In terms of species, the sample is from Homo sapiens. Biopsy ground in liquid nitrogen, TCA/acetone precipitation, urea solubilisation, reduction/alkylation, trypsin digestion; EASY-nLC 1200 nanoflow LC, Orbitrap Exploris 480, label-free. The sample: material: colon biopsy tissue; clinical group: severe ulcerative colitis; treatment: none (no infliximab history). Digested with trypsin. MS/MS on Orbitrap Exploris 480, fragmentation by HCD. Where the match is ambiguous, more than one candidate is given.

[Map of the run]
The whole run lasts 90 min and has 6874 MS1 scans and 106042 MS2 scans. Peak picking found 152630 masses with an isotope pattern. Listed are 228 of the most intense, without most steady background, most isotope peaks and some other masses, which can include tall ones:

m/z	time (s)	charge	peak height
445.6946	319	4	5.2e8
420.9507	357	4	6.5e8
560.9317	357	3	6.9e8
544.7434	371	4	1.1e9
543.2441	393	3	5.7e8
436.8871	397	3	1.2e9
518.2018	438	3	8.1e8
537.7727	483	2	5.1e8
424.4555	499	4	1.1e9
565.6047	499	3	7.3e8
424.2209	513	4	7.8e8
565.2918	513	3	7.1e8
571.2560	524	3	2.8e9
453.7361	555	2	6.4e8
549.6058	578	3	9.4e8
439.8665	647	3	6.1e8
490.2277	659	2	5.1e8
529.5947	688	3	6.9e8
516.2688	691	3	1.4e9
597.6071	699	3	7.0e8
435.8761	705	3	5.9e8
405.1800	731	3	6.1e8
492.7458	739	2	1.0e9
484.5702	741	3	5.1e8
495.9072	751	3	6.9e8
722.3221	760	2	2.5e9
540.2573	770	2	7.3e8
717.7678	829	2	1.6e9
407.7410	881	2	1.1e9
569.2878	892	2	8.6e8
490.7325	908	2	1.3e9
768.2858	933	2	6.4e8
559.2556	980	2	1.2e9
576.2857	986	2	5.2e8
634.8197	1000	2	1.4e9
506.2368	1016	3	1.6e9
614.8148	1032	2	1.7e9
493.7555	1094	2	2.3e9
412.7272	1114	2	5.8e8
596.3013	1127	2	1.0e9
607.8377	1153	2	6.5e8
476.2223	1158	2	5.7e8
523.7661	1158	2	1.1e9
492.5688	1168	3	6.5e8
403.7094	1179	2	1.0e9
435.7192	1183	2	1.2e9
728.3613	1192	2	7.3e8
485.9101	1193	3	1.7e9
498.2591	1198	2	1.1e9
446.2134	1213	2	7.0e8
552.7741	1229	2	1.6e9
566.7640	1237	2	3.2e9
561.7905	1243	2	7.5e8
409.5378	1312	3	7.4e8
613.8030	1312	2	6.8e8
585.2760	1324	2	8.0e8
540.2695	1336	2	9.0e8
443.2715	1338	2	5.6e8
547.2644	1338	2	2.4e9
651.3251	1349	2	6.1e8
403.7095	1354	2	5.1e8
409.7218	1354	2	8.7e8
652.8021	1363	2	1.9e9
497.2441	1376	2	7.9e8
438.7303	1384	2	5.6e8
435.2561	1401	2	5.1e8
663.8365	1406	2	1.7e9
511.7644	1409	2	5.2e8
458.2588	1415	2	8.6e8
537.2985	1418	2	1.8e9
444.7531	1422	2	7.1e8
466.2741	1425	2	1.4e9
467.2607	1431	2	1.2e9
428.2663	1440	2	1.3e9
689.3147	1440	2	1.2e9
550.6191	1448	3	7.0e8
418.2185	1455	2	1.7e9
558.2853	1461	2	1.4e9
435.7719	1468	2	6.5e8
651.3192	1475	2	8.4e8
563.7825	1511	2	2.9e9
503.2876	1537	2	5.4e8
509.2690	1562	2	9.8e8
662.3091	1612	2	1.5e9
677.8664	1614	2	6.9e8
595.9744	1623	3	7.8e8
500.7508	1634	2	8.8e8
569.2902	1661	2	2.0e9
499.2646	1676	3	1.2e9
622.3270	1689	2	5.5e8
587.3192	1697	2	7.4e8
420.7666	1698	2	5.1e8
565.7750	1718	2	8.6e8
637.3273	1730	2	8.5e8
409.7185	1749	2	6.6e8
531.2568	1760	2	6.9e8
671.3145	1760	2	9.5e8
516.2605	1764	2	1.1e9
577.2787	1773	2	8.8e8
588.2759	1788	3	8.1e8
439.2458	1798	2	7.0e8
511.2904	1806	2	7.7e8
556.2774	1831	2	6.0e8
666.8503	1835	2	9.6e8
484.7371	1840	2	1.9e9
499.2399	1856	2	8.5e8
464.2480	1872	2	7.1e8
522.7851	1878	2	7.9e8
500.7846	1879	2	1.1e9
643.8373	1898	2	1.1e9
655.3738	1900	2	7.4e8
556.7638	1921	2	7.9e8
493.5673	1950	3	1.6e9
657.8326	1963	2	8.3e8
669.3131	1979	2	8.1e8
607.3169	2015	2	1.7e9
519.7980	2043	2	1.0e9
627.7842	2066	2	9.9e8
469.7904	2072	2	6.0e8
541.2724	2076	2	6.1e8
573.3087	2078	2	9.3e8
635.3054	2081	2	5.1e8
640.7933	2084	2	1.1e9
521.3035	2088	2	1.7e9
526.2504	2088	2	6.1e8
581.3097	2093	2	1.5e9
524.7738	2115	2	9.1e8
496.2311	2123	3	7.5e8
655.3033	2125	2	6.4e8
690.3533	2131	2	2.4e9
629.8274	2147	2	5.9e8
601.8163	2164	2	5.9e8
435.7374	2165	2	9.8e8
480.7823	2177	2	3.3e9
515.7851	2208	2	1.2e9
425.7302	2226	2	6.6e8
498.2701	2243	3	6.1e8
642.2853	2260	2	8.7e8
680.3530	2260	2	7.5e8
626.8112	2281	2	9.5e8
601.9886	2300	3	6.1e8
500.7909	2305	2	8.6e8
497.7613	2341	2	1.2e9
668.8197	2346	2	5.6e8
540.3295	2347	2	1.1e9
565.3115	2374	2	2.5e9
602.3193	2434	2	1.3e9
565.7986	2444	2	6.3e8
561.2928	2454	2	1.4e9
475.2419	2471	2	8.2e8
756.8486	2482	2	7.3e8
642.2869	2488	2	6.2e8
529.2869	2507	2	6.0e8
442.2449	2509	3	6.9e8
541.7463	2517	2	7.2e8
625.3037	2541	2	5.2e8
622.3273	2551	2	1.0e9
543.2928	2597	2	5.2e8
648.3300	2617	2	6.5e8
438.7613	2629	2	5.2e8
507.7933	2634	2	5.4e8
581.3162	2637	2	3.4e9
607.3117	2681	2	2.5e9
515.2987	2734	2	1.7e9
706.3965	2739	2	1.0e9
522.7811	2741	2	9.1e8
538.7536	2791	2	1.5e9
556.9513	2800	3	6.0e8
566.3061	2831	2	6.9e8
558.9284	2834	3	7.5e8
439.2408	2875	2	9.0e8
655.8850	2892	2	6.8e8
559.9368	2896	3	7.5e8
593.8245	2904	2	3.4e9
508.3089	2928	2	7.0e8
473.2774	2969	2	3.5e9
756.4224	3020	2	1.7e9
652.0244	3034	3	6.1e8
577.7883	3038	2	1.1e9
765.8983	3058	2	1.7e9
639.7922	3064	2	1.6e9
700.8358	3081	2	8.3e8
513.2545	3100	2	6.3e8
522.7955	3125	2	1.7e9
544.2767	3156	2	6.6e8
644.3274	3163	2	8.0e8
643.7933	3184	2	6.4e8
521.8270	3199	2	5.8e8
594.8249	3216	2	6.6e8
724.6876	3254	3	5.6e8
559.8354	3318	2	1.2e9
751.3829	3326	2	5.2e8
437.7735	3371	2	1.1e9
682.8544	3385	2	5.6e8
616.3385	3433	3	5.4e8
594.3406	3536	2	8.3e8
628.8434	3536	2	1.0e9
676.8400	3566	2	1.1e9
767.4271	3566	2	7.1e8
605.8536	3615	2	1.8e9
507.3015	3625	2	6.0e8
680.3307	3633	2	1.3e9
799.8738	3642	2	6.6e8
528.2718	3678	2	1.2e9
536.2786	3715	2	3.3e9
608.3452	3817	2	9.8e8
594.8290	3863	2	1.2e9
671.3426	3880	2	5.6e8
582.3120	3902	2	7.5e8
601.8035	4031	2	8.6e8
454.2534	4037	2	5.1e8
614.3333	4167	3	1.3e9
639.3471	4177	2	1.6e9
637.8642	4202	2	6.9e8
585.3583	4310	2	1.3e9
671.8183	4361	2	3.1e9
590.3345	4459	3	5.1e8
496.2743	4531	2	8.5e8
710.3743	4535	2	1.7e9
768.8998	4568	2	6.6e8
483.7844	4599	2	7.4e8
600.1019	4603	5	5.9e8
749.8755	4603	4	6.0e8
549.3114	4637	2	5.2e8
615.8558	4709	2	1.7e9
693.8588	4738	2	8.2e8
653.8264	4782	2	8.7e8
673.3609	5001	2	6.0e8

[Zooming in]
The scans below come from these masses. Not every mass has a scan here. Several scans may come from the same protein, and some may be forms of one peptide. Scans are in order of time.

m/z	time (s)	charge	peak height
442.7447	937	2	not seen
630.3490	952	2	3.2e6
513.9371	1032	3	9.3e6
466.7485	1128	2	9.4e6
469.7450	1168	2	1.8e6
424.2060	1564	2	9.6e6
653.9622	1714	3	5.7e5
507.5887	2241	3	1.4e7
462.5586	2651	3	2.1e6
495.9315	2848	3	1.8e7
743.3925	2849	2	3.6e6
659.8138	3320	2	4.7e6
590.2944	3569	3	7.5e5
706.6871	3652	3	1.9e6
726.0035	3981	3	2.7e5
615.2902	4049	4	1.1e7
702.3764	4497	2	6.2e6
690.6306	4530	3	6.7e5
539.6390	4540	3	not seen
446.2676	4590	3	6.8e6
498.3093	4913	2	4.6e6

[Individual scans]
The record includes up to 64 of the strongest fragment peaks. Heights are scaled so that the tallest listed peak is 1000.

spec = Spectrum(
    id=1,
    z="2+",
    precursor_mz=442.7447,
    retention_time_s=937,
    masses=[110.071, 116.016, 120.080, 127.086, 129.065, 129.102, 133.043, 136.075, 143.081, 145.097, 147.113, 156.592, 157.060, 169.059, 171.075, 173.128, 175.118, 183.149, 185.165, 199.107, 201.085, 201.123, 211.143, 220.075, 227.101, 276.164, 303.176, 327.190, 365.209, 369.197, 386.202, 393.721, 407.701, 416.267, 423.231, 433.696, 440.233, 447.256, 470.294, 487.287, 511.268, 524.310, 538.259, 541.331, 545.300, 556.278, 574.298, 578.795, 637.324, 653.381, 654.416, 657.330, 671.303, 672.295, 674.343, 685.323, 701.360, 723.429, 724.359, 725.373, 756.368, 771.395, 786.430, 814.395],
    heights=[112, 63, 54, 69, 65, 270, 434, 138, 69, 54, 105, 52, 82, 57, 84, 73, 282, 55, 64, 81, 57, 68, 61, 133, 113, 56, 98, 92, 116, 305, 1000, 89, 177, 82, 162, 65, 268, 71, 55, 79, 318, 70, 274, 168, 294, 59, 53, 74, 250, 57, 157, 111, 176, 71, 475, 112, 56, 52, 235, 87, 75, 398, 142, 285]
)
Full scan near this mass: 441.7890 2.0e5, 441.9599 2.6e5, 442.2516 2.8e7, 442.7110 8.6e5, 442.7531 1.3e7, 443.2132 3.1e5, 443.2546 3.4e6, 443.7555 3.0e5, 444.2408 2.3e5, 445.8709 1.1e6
Leading candidate: LPEEIQR - near certain
Source protein: Mannosyl-oligosaccharide 1,2-alpha-mannosidase IA (MAN1A1, P33908)
Labelled peaks: 175.12 y1, 183.15 a2, 211.14 b2, 303.18 y2, 386.20 y6^2, 545.30 y4, 674.34 y5, 771.40 y6
Further peaks fit a co-eluting peptide: C[Carbamidomethyl]SVDFTR (2+, m/z 442.70): 276.16 y2, 423.23 y3, 538.26 y4, 637.32 y5, 724.36 y6

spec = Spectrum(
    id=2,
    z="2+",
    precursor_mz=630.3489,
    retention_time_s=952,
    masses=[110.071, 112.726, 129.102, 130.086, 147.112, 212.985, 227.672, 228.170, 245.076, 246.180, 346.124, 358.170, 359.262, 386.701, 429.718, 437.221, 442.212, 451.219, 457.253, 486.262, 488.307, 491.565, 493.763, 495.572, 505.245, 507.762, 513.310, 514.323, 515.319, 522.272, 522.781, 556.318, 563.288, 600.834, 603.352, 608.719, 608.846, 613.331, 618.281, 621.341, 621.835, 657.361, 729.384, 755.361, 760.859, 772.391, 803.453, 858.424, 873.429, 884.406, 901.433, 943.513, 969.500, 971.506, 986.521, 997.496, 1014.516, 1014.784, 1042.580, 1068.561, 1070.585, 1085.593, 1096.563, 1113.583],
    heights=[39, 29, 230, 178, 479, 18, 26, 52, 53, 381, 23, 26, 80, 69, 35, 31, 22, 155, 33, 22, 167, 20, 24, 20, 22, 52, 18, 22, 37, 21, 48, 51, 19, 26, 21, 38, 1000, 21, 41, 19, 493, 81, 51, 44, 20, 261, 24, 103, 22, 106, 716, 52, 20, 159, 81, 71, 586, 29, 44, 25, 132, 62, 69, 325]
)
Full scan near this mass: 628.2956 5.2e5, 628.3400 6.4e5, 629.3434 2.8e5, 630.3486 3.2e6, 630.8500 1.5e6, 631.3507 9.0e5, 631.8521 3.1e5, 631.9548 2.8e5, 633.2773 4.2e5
Leading candidate: RK[Carbamyl]EVTDEIVK - very likely
Source protein: Tryptophan--tRNA ligase, cytoplasmic (WARS1, P23381)
Labelled peaks: 129.10 y1-H2O, 130.09 y1-NH3, 147.11 y1, 228.17 y2-H2O, 245.08 int. DE, 246.18 y2, 346.12 int. TDE, 359.26 y3, 386.70 b6^2, 442.21 b7-H2O^2, 451.22 b7^2, 457.25 b3, 488.31 y4, 507.76 b8^2, 556.32 b4, 621.34 prec-H2O^2, 621.84 prec-NH3^2, 657.36 b5, 755.36 b6-NH3, 772.39 b6, 803.45 y7, 884.41 b7-NH3, 901.43 b7, 986.52 a8, 997.50 b8-NH3, 1014.52 b8, 1085.59 y9-H2O, 1096.56 b9-NH3, 1113.58 b9

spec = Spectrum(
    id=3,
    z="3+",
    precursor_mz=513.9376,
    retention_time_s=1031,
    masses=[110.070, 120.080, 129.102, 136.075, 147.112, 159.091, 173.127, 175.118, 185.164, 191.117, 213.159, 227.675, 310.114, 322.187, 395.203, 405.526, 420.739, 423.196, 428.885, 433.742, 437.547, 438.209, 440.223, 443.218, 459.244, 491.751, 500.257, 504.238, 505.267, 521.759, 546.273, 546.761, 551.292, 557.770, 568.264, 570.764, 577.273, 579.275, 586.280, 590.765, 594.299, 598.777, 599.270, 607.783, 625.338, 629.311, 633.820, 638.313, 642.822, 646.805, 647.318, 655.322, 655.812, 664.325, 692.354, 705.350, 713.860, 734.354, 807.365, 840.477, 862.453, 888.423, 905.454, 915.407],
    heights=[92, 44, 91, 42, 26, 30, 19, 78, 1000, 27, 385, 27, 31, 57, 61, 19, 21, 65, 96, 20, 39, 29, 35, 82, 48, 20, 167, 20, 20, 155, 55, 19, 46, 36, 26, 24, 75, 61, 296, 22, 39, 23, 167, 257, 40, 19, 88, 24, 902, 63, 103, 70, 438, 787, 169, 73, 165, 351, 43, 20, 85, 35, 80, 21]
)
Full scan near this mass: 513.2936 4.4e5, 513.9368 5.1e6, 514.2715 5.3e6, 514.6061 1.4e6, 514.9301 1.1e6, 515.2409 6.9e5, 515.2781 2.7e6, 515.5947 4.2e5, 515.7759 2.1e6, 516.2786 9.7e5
Leading candidate: LVIGDHK[Carbamyl]STSHFR - very likely
Source protein: Small acidic protein (SMAP, O00193)
Labelled peaks: 110.07 immonium H, 120.08 immonium F, 175.12 y1, 185.16 a2, 213.16 b2, 310.11 int. GDH, 322.19 y2, 405.53 y10^3, 423.20 int. IGDH, 443.22 y11^3, 459.24 y3, 521.76 y8^2, 546.27 y4, 570.76 y9-NH3^2, 579.28 y9^2, 598.78 y10-H2O^2, 599.27 y10-NH3^2, 607.78 y10^2, 629.31 y5-H2O, 647.32 y5, 655.32 y11-H2O^2, 655.81 y11-NH3^2, 664.33 y11^2, 705.35 y12-NH3^2, 713.86 y12^2, 734.35 y6, 888.42 y7-NH3, 905.45 y7

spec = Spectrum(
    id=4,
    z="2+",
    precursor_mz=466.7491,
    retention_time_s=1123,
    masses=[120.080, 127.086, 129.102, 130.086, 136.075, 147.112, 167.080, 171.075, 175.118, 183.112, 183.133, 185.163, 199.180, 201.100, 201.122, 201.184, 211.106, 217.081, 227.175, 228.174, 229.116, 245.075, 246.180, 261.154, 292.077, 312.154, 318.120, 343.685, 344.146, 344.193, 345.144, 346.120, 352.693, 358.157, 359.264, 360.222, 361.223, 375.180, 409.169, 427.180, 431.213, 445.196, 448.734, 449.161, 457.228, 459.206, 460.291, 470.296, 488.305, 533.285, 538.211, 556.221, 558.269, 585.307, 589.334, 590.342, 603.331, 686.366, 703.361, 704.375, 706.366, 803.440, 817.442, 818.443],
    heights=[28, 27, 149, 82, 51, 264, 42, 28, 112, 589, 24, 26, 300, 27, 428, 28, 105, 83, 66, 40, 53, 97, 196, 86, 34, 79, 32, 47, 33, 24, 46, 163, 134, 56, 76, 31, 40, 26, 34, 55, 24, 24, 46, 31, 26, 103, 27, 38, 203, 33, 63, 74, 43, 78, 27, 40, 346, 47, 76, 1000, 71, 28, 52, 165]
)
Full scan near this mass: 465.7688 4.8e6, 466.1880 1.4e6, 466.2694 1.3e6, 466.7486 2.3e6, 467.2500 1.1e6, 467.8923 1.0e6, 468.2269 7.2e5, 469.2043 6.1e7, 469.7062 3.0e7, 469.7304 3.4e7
Against scan 2, this peptide measures about 327.20 Da lighter. The peaks in common include that scan's y1, y2, y3, y4 and y7. Shifted by that mass: scan 2's b4 to 229.12 (b2 here), b6 to 445.20 (b4 here).
Leading candidate: EVTDEIVK - near certain
Source protein: Tryptophan--tRNA ligase, cytoplasmic (WARS1, P23381)
Labelled peaks: 129.10 y1-H2O, 130.09 y1-NH3, 147.11 y1, 201.12 a2, 211.11 b2-H2O, 217.08 int. TD, 229.12 b2, 245.08 int. DE, 246.18 y2, 312.15 b3-H2O, 343.69 y6-H2O^2, 346.12 int. TDE, 352.69 y6^2, 358.16 int. DEI, 359.26 y3, 427.18 b4-H2O, 445.20 b4, 457.23 int. DEIV, 459.21 int. TDEI, 470.30 y4-H2O, 488.31 y4, 556.22 b5-H2O, 603.33 y5, 686.37 y6-H2O, 704.38 y6, 803.44 y7

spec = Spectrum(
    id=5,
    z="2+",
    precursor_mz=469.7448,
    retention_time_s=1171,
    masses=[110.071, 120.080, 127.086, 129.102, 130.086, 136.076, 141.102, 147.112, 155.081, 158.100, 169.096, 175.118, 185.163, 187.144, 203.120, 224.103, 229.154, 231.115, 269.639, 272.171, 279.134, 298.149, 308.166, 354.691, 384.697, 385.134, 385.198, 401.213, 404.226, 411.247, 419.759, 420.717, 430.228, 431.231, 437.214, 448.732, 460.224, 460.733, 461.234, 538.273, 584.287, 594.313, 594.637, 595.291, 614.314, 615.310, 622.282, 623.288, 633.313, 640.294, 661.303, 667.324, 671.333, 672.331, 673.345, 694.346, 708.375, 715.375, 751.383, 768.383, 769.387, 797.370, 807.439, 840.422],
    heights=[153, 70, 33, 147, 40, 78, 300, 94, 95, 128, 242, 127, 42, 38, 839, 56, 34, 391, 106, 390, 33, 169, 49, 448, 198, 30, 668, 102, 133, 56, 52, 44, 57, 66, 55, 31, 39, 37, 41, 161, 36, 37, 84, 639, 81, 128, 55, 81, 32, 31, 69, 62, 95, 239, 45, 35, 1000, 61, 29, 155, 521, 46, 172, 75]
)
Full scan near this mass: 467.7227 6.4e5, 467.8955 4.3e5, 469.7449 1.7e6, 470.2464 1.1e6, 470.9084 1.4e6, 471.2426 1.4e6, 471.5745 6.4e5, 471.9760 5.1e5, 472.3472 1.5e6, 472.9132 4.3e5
Leading candidate: MVLGHEPR - near certain
Source protein: 26S proteasome non-ATPase regulatory subunit 14 (PSMD14, O00487)
Labelled peaks: 110.07 immonium H, 175.12 y1, 203.12 a2, 231.12 b2, 269.64 y4^2, 272.17 y2, 298.15 y5^2, 354.69 y6^2, 401.21 y3, 404.23 y7^2, 437.21 int. LGHE, 461.23 prec-NH3^2, 538.27 b5, 595.29 y5, 667.32 b6, 708.38 y6, 807.44 y7

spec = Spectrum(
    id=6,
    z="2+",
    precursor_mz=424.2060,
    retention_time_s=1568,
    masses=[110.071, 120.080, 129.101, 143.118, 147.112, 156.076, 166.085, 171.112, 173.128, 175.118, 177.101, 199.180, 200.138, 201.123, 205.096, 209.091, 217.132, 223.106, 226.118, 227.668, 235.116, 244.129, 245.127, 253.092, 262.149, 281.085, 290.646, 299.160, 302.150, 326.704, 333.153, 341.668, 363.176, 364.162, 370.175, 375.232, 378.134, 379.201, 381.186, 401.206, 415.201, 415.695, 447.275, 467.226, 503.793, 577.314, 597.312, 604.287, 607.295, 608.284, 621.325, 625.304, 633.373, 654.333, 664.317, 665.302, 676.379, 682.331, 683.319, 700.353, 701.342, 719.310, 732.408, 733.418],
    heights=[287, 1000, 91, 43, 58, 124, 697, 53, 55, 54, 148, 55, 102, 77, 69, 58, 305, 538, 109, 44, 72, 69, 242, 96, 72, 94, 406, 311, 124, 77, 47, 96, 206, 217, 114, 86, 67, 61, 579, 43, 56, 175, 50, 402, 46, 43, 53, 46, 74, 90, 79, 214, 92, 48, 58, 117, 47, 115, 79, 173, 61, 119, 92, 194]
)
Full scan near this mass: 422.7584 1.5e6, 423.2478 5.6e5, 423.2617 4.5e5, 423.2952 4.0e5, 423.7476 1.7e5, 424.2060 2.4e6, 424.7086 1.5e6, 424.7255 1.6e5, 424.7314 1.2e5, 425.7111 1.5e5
Leading candidate: KDHPFGF - near certain
Source protein: SUMO-conjugating enzyme UBC9 (UBE2I, P63279)
Labelled peaks: 110.07 immonium H, 120.08 immonium F, 166.09 y1, 205.10 y2-H2O, 217.13 int. PF-CO, 223.11 y2, 226.12 b2-H2O, 235.12 int. HP, 244.13 b2, 245.13 int. PF, 253.09 int. DH, 302.15 int. PFG, 333.15 b6-NH3^2, 341.67 b6^2, 363.18 b3-H2O, 364.16 b3-NH3, 370.18 y3, 381.19 b3, 415.20 prec-H2O^2, 415.70 prec-NH3^2, 467.23 y4, 597.31 a5, 604.29 y5, 607.30 b5-H2O, 608.28 b5-NH3, 625.30 b5, 654.33 a6, 664.32 b6-H2O, 665.30 b6-NH3, 682.33 b6, 719.31 y6

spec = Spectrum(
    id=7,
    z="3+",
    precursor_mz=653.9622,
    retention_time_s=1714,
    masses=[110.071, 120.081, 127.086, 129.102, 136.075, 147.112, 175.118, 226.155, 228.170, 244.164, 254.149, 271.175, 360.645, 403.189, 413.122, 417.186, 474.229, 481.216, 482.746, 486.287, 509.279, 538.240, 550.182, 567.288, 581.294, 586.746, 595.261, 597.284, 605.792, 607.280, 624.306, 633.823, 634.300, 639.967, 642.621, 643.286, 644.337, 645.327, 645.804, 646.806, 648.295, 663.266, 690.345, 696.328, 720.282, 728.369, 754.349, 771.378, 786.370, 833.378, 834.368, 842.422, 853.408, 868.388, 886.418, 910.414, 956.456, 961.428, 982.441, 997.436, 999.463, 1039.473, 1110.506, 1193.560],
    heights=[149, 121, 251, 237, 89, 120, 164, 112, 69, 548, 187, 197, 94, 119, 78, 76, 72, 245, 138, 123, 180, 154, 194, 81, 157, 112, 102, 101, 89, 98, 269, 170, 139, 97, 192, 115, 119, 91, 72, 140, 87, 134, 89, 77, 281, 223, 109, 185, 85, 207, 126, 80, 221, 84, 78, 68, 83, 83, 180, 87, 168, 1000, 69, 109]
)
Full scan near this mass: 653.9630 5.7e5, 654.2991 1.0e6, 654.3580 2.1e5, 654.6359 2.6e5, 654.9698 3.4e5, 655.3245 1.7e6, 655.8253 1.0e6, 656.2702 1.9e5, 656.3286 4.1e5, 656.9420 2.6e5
Leading candidate: DC[Carbamidomethyl]HHLGIQNNFDYK[Carbamyl]R - very likely
Source protein: Deoxynucleoside triphosphate triphosphohydrolase SAMHD1 (SAMHD1, Q9Y3Z3)
Labelled peaks: 110.07 immonium H, 120.08 immonium F, 136.08 immonium Y, 175.12 y1, 360.65 b6^2, 413.12 b3, 417.19 b7^2, 481.22 b8^2, 509.28 y3, 538.24 b9^2, 550.18 b4, 586.75 b10-NH3^2, 595.26 b10^2, 607.28 y4-NH3, 624.31 y4, 648.30 prec-NH3^3, 663.27 b5, 720.28 b6, 754.35 y5-NH3, 771.38 y5, 833.38 b7, 868.39 y6-NH3, 961.43 b8, 982.44 y7-NH3, 999.46 y7, 1110.51 y8-NH3

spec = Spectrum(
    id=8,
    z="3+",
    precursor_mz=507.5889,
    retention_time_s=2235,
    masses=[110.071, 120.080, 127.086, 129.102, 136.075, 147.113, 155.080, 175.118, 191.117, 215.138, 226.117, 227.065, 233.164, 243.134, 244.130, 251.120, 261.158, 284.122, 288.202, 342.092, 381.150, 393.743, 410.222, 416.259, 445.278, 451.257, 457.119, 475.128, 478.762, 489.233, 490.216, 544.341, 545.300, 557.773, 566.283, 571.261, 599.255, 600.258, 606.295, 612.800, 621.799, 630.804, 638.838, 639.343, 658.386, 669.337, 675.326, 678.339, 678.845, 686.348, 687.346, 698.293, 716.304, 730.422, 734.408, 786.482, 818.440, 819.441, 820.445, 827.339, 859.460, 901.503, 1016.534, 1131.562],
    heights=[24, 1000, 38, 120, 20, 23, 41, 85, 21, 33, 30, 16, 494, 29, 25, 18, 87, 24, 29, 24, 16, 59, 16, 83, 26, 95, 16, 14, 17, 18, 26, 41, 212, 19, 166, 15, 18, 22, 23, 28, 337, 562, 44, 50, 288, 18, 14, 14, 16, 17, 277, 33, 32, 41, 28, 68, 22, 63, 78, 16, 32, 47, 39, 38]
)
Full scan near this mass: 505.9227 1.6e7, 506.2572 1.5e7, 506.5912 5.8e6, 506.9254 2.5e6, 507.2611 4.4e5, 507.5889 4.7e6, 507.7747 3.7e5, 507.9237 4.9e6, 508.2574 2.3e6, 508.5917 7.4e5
Leading candidate: FLEDDDKLEQIR - near certain
Source protein: Tryptophan--tRNA ligase, cytoplasmic (WARS1, P23381)
Labelled peaks: 120.08 immonium F, 175.12 y1, 215.14 int. LE-CO, 233.16 a2, 243.13 int. LE, 244.13 int. DK, 261.16 b2, 288.20 y2, 393.74 y6^2, 416.26 y3, 451.26 y7^2, 475.13 int. EDDD, 545.30 y4, 557.77 y9-NH3^2, 566.28 y9^2, 621.80 y10-H2O^2, 630.80 y10^2, 658.39 y5, 678.34 y11-H2O^2, 678.85 y11-H2O^2 M+1, 687.35 y11^2, 786.48 y6, 901.50 y7, 1016.53 y8, 1131.56 y9

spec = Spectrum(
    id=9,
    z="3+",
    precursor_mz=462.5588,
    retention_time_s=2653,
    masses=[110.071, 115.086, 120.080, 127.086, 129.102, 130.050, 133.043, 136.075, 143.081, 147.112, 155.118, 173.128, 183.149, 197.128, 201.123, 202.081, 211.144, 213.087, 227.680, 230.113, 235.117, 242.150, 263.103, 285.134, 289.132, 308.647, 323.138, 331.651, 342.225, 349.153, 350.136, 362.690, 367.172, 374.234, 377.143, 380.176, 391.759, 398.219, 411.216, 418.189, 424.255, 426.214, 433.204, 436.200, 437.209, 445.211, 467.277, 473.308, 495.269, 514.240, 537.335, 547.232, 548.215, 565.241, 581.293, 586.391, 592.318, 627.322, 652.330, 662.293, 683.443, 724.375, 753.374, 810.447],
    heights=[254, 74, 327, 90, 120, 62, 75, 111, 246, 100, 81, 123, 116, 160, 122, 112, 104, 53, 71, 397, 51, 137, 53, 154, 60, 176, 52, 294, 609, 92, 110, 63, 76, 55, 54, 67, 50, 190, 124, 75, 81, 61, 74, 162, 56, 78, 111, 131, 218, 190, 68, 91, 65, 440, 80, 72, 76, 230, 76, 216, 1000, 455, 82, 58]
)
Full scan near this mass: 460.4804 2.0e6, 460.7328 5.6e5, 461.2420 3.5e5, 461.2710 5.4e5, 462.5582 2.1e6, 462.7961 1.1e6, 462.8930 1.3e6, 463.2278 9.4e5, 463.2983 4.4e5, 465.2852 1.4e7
Leading candidate: C[Carbamidomethyl]KFEPPLFHPN - near certain
Source protein: SUMO-conjugating enzyme UBC9 (UBE2I, P63279)
Labelled peaks: 110.07 immonium H, 120.08 immonium F, 133.04 a1, 213.09 y2-NH3, 230.11 y2, 289.13 b2, 323.14 b5-NH3^2, 331.65 b5^2, 362.69 y6^2, 367.17 y3, 380.18 b6^2, 398.22 int. LFH, 411.22 y7^2, 418.19 b3-H2O, 436.20 b3, 495.27 int. PLFH, 514.24 y4, 547.23 b4-H2O, 548.22 b4-NH3, 565.24 b4, 592.32 int. PPLFH, 627.32 y5, 662.29 b5, 724.38 y6

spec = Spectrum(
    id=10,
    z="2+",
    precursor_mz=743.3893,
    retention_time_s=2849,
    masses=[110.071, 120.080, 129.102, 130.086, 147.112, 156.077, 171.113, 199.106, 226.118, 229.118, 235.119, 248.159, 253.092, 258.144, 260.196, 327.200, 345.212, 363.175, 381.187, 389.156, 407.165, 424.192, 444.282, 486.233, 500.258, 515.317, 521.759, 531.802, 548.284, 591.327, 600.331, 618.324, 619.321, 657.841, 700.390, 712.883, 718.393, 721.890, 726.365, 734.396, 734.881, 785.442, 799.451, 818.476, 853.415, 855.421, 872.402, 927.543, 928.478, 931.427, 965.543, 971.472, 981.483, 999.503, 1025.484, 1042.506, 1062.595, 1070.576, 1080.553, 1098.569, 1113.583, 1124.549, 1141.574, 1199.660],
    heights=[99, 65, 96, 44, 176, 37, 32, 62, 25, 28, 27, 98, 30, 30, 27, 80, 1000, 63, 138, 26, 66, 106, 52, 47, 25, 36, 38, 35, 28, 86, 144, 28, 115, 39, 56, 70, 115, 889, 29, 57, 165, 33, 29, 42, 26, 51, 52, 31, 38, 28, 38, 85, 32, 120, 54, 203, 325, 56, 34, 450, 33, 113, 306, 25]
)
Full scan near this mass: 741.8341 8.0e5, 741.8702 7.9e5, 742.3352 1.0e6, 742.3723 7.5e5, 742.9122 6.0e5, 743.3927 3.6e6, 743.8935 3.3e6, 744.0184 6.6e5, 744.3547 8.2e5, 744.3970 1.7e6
Leading candidate: K[Carbamyl]DHPFGFVAVPTK - very likely
Source protein: SUMO-conjugating enzyme UBC9 (UBE2I, P63279)
Labelled peaks: 110.07 immonium H, 120.08 immonium F, 129.10 y1-H2O, 130.09 y1-NH3, 147.11 y1, 171.11 int. VA, 199.11 int. PT, 235.12 int. HP, 248.16 y2, 253.09 int. DH, 327.20 y3-H2O, 345.21 y3, 363.18 b6^2, 407.17 b3-NH3, 424.19 b3, 444.28 y4, 486.23 b8^2, 515.32 y5, 521.76 b9^2, 531.80 y10^2, 548.28 int. PFGFV, 591.33 y11-H2O^2, 600.33 y11^2, 619.32 int. PFGFVA, 657.84 y12^2, 734.40 prec-H2O^2, 734.88 prec-NH3^2, 818.48 y8, 872.40 b7, 965.54 y9, 971.47 b8, 1025.48 b9-NH3, 1042.51 b9, 1062.60 y10, 1113.58 a10, 1124.55 b10-NH3, 1141.57 b10, 1199.66 y11

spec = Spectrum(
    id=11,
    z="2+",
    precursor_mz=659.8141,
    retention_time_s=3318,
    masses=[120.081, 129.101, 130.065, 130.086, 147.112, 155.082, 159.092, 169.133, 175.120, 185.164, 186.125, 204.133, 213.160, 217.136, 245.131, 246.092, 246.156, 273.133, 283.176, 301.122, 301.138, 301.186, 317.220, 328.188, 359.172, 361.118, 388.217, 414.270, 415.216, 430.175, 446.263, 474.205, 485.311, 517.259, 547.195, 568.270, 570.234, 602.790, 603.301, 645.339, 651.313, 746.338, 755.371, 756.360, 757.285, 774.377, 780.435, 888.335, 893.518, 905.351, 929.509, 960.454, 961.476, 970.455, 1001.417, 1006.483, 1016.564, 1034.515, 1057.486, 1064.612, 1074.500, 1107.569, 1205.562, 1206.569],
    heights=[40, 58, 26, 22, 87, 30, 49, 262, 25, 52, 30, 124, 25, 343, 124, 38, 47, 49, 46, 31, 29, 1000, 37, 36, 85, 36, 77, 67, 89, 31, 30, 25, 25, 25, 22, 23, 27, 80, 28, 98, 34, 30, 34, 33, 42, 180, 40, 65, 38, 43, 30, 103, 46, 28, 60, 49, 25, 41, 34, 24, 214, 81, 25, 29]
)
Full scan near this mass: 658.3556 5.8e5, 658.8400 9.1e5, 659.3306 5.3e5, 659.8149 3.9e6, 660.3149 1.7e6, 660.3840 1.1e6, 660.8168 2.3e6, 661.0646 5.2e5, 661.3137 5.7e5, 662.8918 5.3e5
Leading candidate: LMNWEC[Carbamidomethyl]AIPGK - near certain
Source protein: SUMO-conjugating enzyme UBC9 (UBE2I, P63279)
Labelled peaks: 129.10 y1-H2O, 130.09 y1-NH3, 147.11 y1, 155.08 int. PG, 159.09 immonium W, 186.13 y2-H2O, 204.13 y2, 217.14 a2, 245.13 b2, 246.09 int. MN, 283.18 y3-H2O, 301.19 y3, 359.17 b3, 361.12 int. EC[Carbamidomethyl]A, 414.27 y4, 485.31 y5, 547.20 int. WEC[Carbamidomethyl]A, 645.34 y6, 756.36 y7-H2O, 774.38 y7, 888.34 b7-NH3, 905.35 b7, 960.45 y8, 1001.42 b8-NH3, 1057.49 y9-NH3, 1074.50 y9

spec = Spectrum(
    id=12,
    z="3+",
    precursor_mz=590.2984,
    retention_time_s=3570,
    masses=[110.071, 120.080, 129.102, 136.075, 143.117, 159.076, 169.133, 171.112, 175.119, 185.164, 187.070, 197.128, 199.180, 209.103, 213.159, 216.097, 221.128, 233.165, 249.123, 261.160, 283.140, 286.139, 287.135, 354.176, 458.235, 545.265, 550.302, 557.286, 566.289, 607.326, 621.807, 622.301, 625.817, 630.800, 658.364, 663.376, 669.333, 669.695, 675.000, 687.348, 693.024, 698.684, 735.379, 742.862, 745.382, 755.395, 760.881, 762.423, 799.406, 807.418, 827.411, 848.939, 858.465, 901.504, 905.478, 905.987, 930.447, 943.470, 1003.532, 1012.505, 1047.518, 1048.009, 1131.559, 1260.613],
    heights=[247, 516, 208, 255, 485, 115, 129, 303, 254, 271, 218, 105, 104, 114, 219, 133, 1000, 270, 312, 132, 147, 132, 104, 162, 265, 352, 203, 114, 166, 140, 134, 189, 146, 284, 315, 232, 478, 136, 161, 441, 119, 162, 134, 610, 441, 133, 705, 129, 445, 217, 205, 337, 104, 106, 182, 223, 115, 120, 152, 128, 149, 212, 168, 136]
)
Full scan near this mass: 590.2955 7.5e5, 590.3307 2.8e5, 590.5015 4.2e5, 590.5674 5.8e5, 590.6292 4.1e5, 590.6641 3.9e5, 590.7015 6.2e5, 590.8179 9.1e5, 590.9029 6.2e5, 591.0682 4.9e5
Compared with scan 8, the neutral mass is about 248.13 Da heavier. Shared peaks include that scan's y1, y7, y9, y9^2, y10^2 and y11^2.
Leading candidate: TFFLEDDDKLEQIR - likely
Source protein: Tryptophan--tRNA ligase, cytoplasmic (WARS1, P23381), if the peptide is right
Labelled peaks: 120.08 immonium F, 175.12 y1, 221.13 a2, 249.12 b2, 557.29 y9-H2O^2, 566.29 y9^2, 621.81 y10-H2O^2, 630.80 y10^2, 687.35 y11^2, 760.88 y12^2, 901.50 y7, 1131.56 y9, 1260.61 y10

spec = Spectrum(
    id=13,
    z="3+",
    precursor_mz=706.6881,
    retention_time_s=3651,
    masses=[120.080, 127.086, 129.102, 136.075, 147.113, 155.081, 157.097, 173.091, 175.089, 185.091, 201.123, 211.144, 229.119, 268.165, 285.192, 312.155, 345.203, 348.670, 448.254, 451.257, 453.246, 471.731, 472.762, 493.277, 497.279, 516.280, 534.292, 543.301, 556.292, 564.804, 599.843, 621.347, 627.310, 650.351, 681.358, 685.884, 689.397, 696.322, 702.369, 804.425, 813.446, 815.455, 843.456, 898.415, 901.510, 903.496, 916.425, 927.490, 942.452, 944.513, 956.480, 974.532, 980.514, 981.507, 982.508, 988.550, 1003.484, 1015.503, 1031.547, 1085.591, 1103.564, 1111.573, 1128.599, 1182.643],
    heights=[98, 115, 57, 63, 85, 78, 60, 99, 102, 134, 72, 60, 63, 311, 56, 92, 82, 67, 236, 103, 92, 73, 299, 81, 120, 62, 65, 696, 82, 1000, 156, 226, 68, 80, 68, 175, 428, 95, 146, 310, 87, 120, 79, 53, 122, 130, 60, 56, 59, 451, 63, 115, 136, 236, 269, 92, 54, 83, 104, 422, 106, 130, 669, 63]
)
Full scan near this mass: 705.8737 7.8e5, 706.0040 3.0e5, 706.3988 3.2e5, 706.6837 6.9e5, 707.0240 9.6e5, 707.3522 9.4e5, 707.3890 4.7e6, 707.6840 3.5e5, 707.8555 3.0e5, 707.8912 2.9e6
Leading candidate: AMPQSGTGVSVEAVDPVFQAK - very likely
Source protein: 26S proteasome non-ATPase regulatory subunit 14 (PSMD14, O00487)
Labelled peaks: 120.08 immonium F, 129.10 y1-H2O, 147.11 y1, 175.09 a2, 201.12 y2-NH3, 345.20 y6^2, 493.28 y4, 689.40 y6, 804.43 y7, 898.42 b10-H2O, 903.50 y8, 916.43 b10, 974.53 y9, 1103.56 y10

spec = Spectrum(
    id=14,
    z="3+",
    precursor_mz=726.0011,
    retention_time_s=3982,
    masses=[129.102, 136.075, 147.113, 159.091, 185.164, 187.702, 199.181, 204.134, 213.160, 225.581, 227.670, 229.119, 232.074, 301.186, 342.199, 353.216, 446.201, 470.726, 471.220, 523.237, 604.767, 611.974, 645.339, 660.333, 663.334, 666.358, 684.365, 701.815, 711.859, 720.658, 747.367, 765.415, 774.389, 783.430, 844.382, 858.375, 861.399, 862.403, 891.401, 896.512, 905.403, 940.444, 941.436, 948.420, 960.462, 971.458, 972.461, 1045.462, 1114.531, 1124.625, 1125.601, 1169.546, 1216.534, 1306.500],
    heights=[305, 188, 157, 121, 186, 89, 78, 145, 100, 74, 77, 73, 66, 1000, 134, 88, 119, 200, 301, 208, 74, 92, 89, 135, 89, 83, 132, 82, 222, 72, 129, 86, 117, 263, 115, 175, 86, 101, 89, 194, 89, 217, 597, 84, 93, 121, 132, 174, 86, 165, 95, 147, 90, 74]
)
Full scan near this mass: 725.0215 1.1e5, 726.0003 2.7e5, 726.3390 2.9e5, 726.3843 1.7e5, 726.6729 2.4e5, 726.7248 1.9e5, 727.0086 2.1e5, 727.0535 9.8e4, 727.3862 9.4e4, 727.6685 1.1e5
Compared with scan 11, this peptide measures about 857.37 Da heavier. The peaks in common include that scan's y1, y2, y3, y6, y7 and y8. Moved by the same mass: that scan's b3 to 1216.53 (b11 here).
Leading candidate: KNPDGTMNLMNWEC[Carbamidomethyl]AIPGK - near certain
Source protein: SUMO-conjugating enzyme UBC9 (UBE2I, P63279)
Labelled peaks: 129.10 y1-H2O, 147.11 y1, 159.09 immonium W, 204.13 y2, 301.19 y3, 645.34 y6, 701.82 b12^2, 774.39 y7, 858.38 b8, 861.40 y15^2, 960.46 y8, 971.46 b9, 972.46 b9 M+1, 1216.53 b11

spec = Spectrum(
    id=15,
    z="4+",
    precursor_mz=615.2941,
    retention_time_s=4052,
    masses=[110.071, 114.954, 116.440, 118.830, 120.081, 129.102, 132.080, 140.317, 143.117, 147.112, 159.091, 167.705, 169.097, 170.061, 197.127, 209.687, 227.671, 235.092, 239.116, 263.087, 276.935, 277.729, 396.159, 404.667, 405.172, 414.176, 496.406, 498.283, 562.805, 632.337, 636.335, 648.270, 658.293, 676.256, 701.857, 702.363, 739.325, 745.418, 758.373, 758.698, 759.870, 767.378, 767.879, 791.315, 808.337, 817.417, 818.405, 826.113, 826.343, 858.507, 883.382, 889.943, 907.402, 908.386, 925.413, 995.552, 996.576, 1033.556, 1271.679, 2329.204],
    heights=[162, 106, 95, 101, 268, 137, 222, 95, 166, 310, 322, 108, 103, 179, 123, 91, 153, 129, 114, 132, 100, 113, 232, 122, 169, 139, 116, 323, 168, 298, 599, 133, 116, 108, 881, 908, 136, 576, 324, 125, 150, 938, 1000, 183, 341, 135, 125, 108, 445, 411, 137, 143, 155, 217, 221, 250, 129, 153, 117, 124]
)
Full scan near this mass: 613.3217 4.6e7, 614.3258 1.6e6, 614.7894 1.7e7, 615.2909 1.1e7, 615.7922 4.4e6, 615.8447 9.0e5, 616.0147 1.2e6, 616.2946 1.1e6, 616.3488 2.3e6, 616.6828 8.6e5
Leading candidate: WTHEQGSVMMFEHLINSNGIK - near certain
Source protein: Deoxynucleoside triphosphate triphosphohydrolase SAMHD1 (SAMHD1, Q9Y3Z3)
Labelled peaks: 110.07 immonium H, 120.08 immonium F, 129.10 y1-H2O, 147.11 y1, 159.09 immonium W, 235.09 int. MM-CO, 263.09 int. MM, 404.67 b7-H2O^2, 414.18 int. FEH, 498.28 y9^2, 562.81 y10^2, 632.34 y6, 636.34 y11^2, 701.86 y12^2, 702.36 y12^2 M+1, 739.33 b6, 745.42 y7, 758.37 y13-H2O^2, 767.38 y13^2, 767.88 y13^2 M+1, 808.34 b7-H2O, 826.34 b7, 858.51 y8, 907.40 b8-H2O, 908.39 b8-NH3, 925.41 b8, 995.55 y9, 1271.68 y11

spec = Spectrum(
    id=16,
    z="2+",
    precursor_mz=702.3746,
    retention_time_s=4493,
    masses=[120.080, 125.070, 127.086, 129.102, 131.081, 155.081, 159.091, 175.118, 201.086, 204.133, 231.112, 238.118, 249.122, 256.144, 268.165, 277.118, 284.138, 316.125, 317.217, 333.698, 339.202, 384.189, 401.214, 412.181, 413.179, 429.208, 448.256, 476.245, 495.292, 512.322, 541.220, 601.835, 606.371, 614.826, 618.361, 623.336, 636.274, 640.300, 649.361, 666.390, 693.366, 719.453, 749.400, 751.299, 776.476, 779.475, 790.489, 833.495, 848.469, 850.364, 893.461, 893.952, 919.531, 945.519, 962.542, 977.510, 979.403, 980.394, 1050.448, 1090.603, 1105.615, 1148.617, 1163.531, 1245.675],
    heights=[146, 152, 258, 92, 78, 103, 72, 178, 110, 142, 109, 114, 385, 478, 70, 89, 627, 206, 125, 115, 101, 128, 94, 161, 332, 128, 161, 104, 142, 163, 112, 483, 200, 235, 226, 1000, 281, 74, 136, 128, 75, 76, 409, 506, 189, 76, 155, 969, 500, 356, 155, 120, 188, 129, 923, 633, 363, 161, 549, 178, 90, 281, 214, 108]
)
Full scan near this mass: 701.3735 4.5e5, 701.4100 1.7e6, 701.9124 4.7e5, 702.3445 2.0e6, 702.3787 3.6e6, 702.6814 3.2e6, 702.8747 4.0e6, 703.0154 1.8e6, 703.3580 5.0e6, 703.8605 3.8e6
Leading candidate: GTPWEGGLFK[Carbamyl]LR - very likely
Source protein: SUMO-conjugating enzyme UBC9 (UBE2I, P63279)
Labelled peaks: 120.08 immonium F, 131.08 a2, 159.09 immonium W, 175.12 y1, 238.12 b3-H2O, 413.18 int. PWE, 606.37 y4, 614.83 y10-NH3^2, 623.34 y10^2, 693.37 prec-H2O^2, 719.45 y5, 776.48 y6, 833.50 y7, 945.52 y8-NH3, 962.54 y8, 1148.62 y9, 1245.68 y10

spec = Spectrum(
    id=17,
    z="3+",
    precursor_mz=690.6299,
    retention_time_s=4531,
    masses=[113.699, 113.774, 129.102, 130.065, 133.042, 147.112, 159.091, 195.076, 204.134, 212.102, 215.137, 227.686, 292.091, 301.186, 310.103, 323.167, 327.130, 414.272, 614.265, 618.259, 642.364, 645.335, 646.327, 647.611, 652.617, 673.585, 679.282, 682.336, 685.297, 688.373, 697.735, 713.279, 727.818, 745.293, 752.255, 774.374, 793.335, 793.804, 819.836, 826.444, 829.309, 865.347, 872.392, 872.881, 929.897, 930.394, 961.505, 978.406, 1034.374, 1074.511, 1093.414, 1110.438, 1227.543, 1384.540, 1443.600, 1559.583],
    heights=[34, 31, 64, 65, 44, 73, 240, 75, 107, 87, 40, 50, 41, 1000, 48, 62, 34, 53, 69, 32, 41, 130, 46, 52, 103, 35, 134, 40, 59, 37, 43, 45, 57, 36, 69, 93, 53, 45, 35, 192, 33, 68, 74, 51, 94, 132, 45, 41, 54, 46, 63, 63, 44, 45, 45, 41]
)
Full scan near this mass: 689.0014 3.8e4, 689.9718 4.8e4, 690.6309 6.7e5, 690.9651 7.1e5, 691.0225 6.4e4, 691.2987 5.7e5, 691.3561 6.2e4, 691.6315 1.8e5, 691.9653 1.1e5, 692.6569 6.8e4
Leading candidate: unidentified

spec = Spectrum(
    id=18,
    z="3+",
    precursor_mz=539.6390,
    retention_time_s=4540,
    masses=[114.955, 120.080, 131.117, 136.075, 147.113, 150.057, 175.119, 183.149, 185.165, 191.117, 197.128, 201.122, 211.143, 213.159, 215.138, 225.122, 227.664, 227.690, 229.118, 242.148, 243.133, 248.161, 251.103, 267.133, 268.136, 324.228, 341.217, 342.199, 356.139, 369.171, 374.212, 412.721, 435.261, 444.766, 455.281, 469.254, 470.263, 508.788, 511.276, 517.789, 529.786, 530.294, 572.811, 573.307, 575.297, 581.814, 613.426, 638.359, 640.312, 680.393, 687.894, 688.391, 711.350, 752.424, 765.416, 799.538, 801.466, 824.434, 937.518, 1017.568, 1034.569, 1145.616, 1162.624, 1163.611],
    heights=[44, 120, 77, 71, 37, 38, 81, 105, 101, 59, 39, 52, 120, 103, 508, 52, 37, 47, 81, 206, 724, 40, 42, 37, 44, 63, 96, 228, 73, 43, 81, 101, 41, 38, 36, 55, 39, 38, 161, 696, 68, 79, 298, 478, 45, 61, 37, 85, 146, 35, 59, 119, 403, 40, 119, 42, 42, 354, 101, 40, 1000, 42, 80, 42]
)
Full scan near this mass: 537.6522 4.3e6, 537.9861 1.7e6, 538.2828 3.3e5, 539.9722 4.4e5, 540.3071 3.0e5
Leading candidate: IEVLQPLIAEHQAR - near certain
Source protein: Tryptophan--tRNA ligase, cytoplasmic (WARS1, P23381)
Labelled peaks: 175.12 y1, 183.15 int. PL-CO, 185.17 int. VL-CO, 201.12 int. EV-CO, 211.14 int. PL, 213.16 int. VL, 215.14 a2, 225.12 b2-H2O, 229.12 int. EV, 242.15 int. LQ, 243.13 b2, 324.23 int. PLI, 341.22 int. VLQ, 342.20 b3, 374.21 y3, 412.72 y7^2, 455.28 b4, 508.79 y9-H2O^2, 511.28 y4, 517.79 y9^2, 572.81 y10-H2O^2, 573.31 y10-NH3^2, 581.81 y10^2, 638.36 y11^2, 640.31 y5, 680.39 b6, 687.89 y12^2, 711.35 y6, 824.43 y7, 937.52 y8, 1034.57 y9, 1162.62 y10

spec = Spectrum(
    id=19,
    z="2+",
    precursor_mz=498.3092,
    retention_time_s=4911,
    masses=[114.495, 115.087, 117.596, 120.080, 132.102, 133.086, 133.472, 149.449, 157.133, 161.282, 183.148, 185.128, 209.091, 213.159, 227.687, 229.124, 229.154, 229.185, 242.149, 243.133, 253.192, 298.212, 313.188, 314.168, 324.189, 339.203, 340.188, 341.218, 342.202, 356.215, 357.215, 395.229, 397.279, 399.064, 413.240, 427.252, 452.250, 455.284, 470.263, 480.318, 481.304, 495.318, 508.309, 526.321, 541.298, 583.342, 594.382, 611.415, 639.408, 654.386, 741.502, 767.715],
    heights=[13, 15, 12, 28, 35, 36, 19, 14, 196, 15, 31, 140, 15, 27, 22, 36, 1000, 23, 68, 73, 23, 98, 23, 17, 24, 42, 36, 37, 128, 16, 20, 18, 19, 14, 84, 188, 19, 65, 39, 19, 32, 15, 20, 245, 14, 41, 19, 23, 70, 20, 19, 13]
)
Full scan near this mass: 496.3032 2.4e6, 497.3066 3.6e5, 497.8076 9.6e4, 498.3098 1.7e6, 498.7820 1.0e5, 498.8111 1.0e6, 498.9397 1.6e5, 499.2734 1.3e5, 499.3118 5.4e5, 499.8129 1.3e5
Leading candidate: ALIEVLQPL - near certain
Source protein: Tryptophan--tRNA ligase, cytoplasmic (WARS1, P23381)
Labelled peaks: 132.10 y1, 157.13 a2, 185.13 b2, 213.16 int. VL, 229.15 y2, 242.15 int. LQ, 243.13 int. IE, 298.21 b3, 324.19 int. IEV-H2O, 339.20 y3-H2O, 340.19 y3-NH3, 341.22 int. VLQ, 342.20 int. IEV, 356.22 int. LIE, 357.22 y3, 427.25 b4, 455.28 int. LIEV, 470.26 int. EVLQ, 508.31 b5-H2O, 526.32 b5, 611.42 a6, 639.41 b6

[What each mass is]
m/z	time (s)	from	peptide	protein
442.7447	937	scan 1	LPEEIQR	MAN1A1
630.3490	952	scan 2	RK[Carbamyl]EVTDEIVK	WARS1
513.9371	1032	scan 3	LVIGDHK[Carbamyl]STSHFR	SMAP
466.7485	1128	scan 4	EVTDEIVK	WARS1
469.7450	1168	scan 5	MVLGHEPR	PSMD14
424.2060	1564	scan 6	KDHPFGF	UBE2I
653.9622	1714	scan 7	DC[Carbamidomethyl]HHLGIQNNFDYK[Carbamyl]R	SAMHD1
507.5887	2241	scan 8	FLEDDDKLEQIR	WARS1
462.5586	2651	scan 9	C[Carbamidomethyl]KFEPPLFHPN	UBE2I
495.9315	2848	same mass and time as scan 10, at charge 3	K[Carbamyl]DHPFGFVAVPTK	UBE2I
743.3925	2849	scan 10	K[Carbamyl]DHPFGFVAVPTK	UBE2I
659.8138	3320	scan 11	LMNWEC[Carbamidomethyl]AIPGK	UBE2I
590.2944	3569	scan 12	TFFLEDDDKLEQIR (uncertain)	WARS1, if the peptide is right
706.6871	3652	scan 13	AMPQSGTGVSVEAVDPVFQAK	PSMD14
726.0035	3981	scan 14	KNPDGTMNLMNWEC[Carbamidomethyl]AIPGK	UBE2I
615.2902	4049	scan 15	WTHEQGSVMMFEHLINSNGIK	SAMHD1
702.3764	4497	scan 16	GTPWEGGLFK[Carbamyl]LR	UBE2I
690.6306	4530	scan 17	unknown	-
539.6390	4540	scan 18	IEVLQPLIAEHQAR	WARS1
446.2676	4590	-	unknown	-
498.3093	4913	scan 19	ALIEVLQPL	WARS1

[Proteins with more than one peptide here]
- Scans 2, 4, 8, 18 and 19: 5 peptides of Tryptophan--tRNA ligase, cytoplasmic (WARS1, P23381). These scans cover residues 406-417 and 433-458 of its 471 residues. Scan 12 may belong here too.
- Scans 5 and 13: 2 peptides of 26S proteasome non-ATPase regulatory subunit 14 (PSMD14, O00487). These scans cover residues 74-94 and 168-175 of its 310 residues.
- Scans 6, 9, 10, 11, 14 and 16: 6 peptides of SUMO-conjugating enzyme UBC9 (UBE2I, P63279). These scans cover residues 18-48, 50-61 and 75-85 of its 158 residues.
- Scans 7 and 15: 2 peptides of Deoxynucleoside triphosphate triphosphohydrolase SAMHD1 (SAMHD1, Q9Y3Z3). These scans cover residues 231-251 and 319-333 of its 626 residues.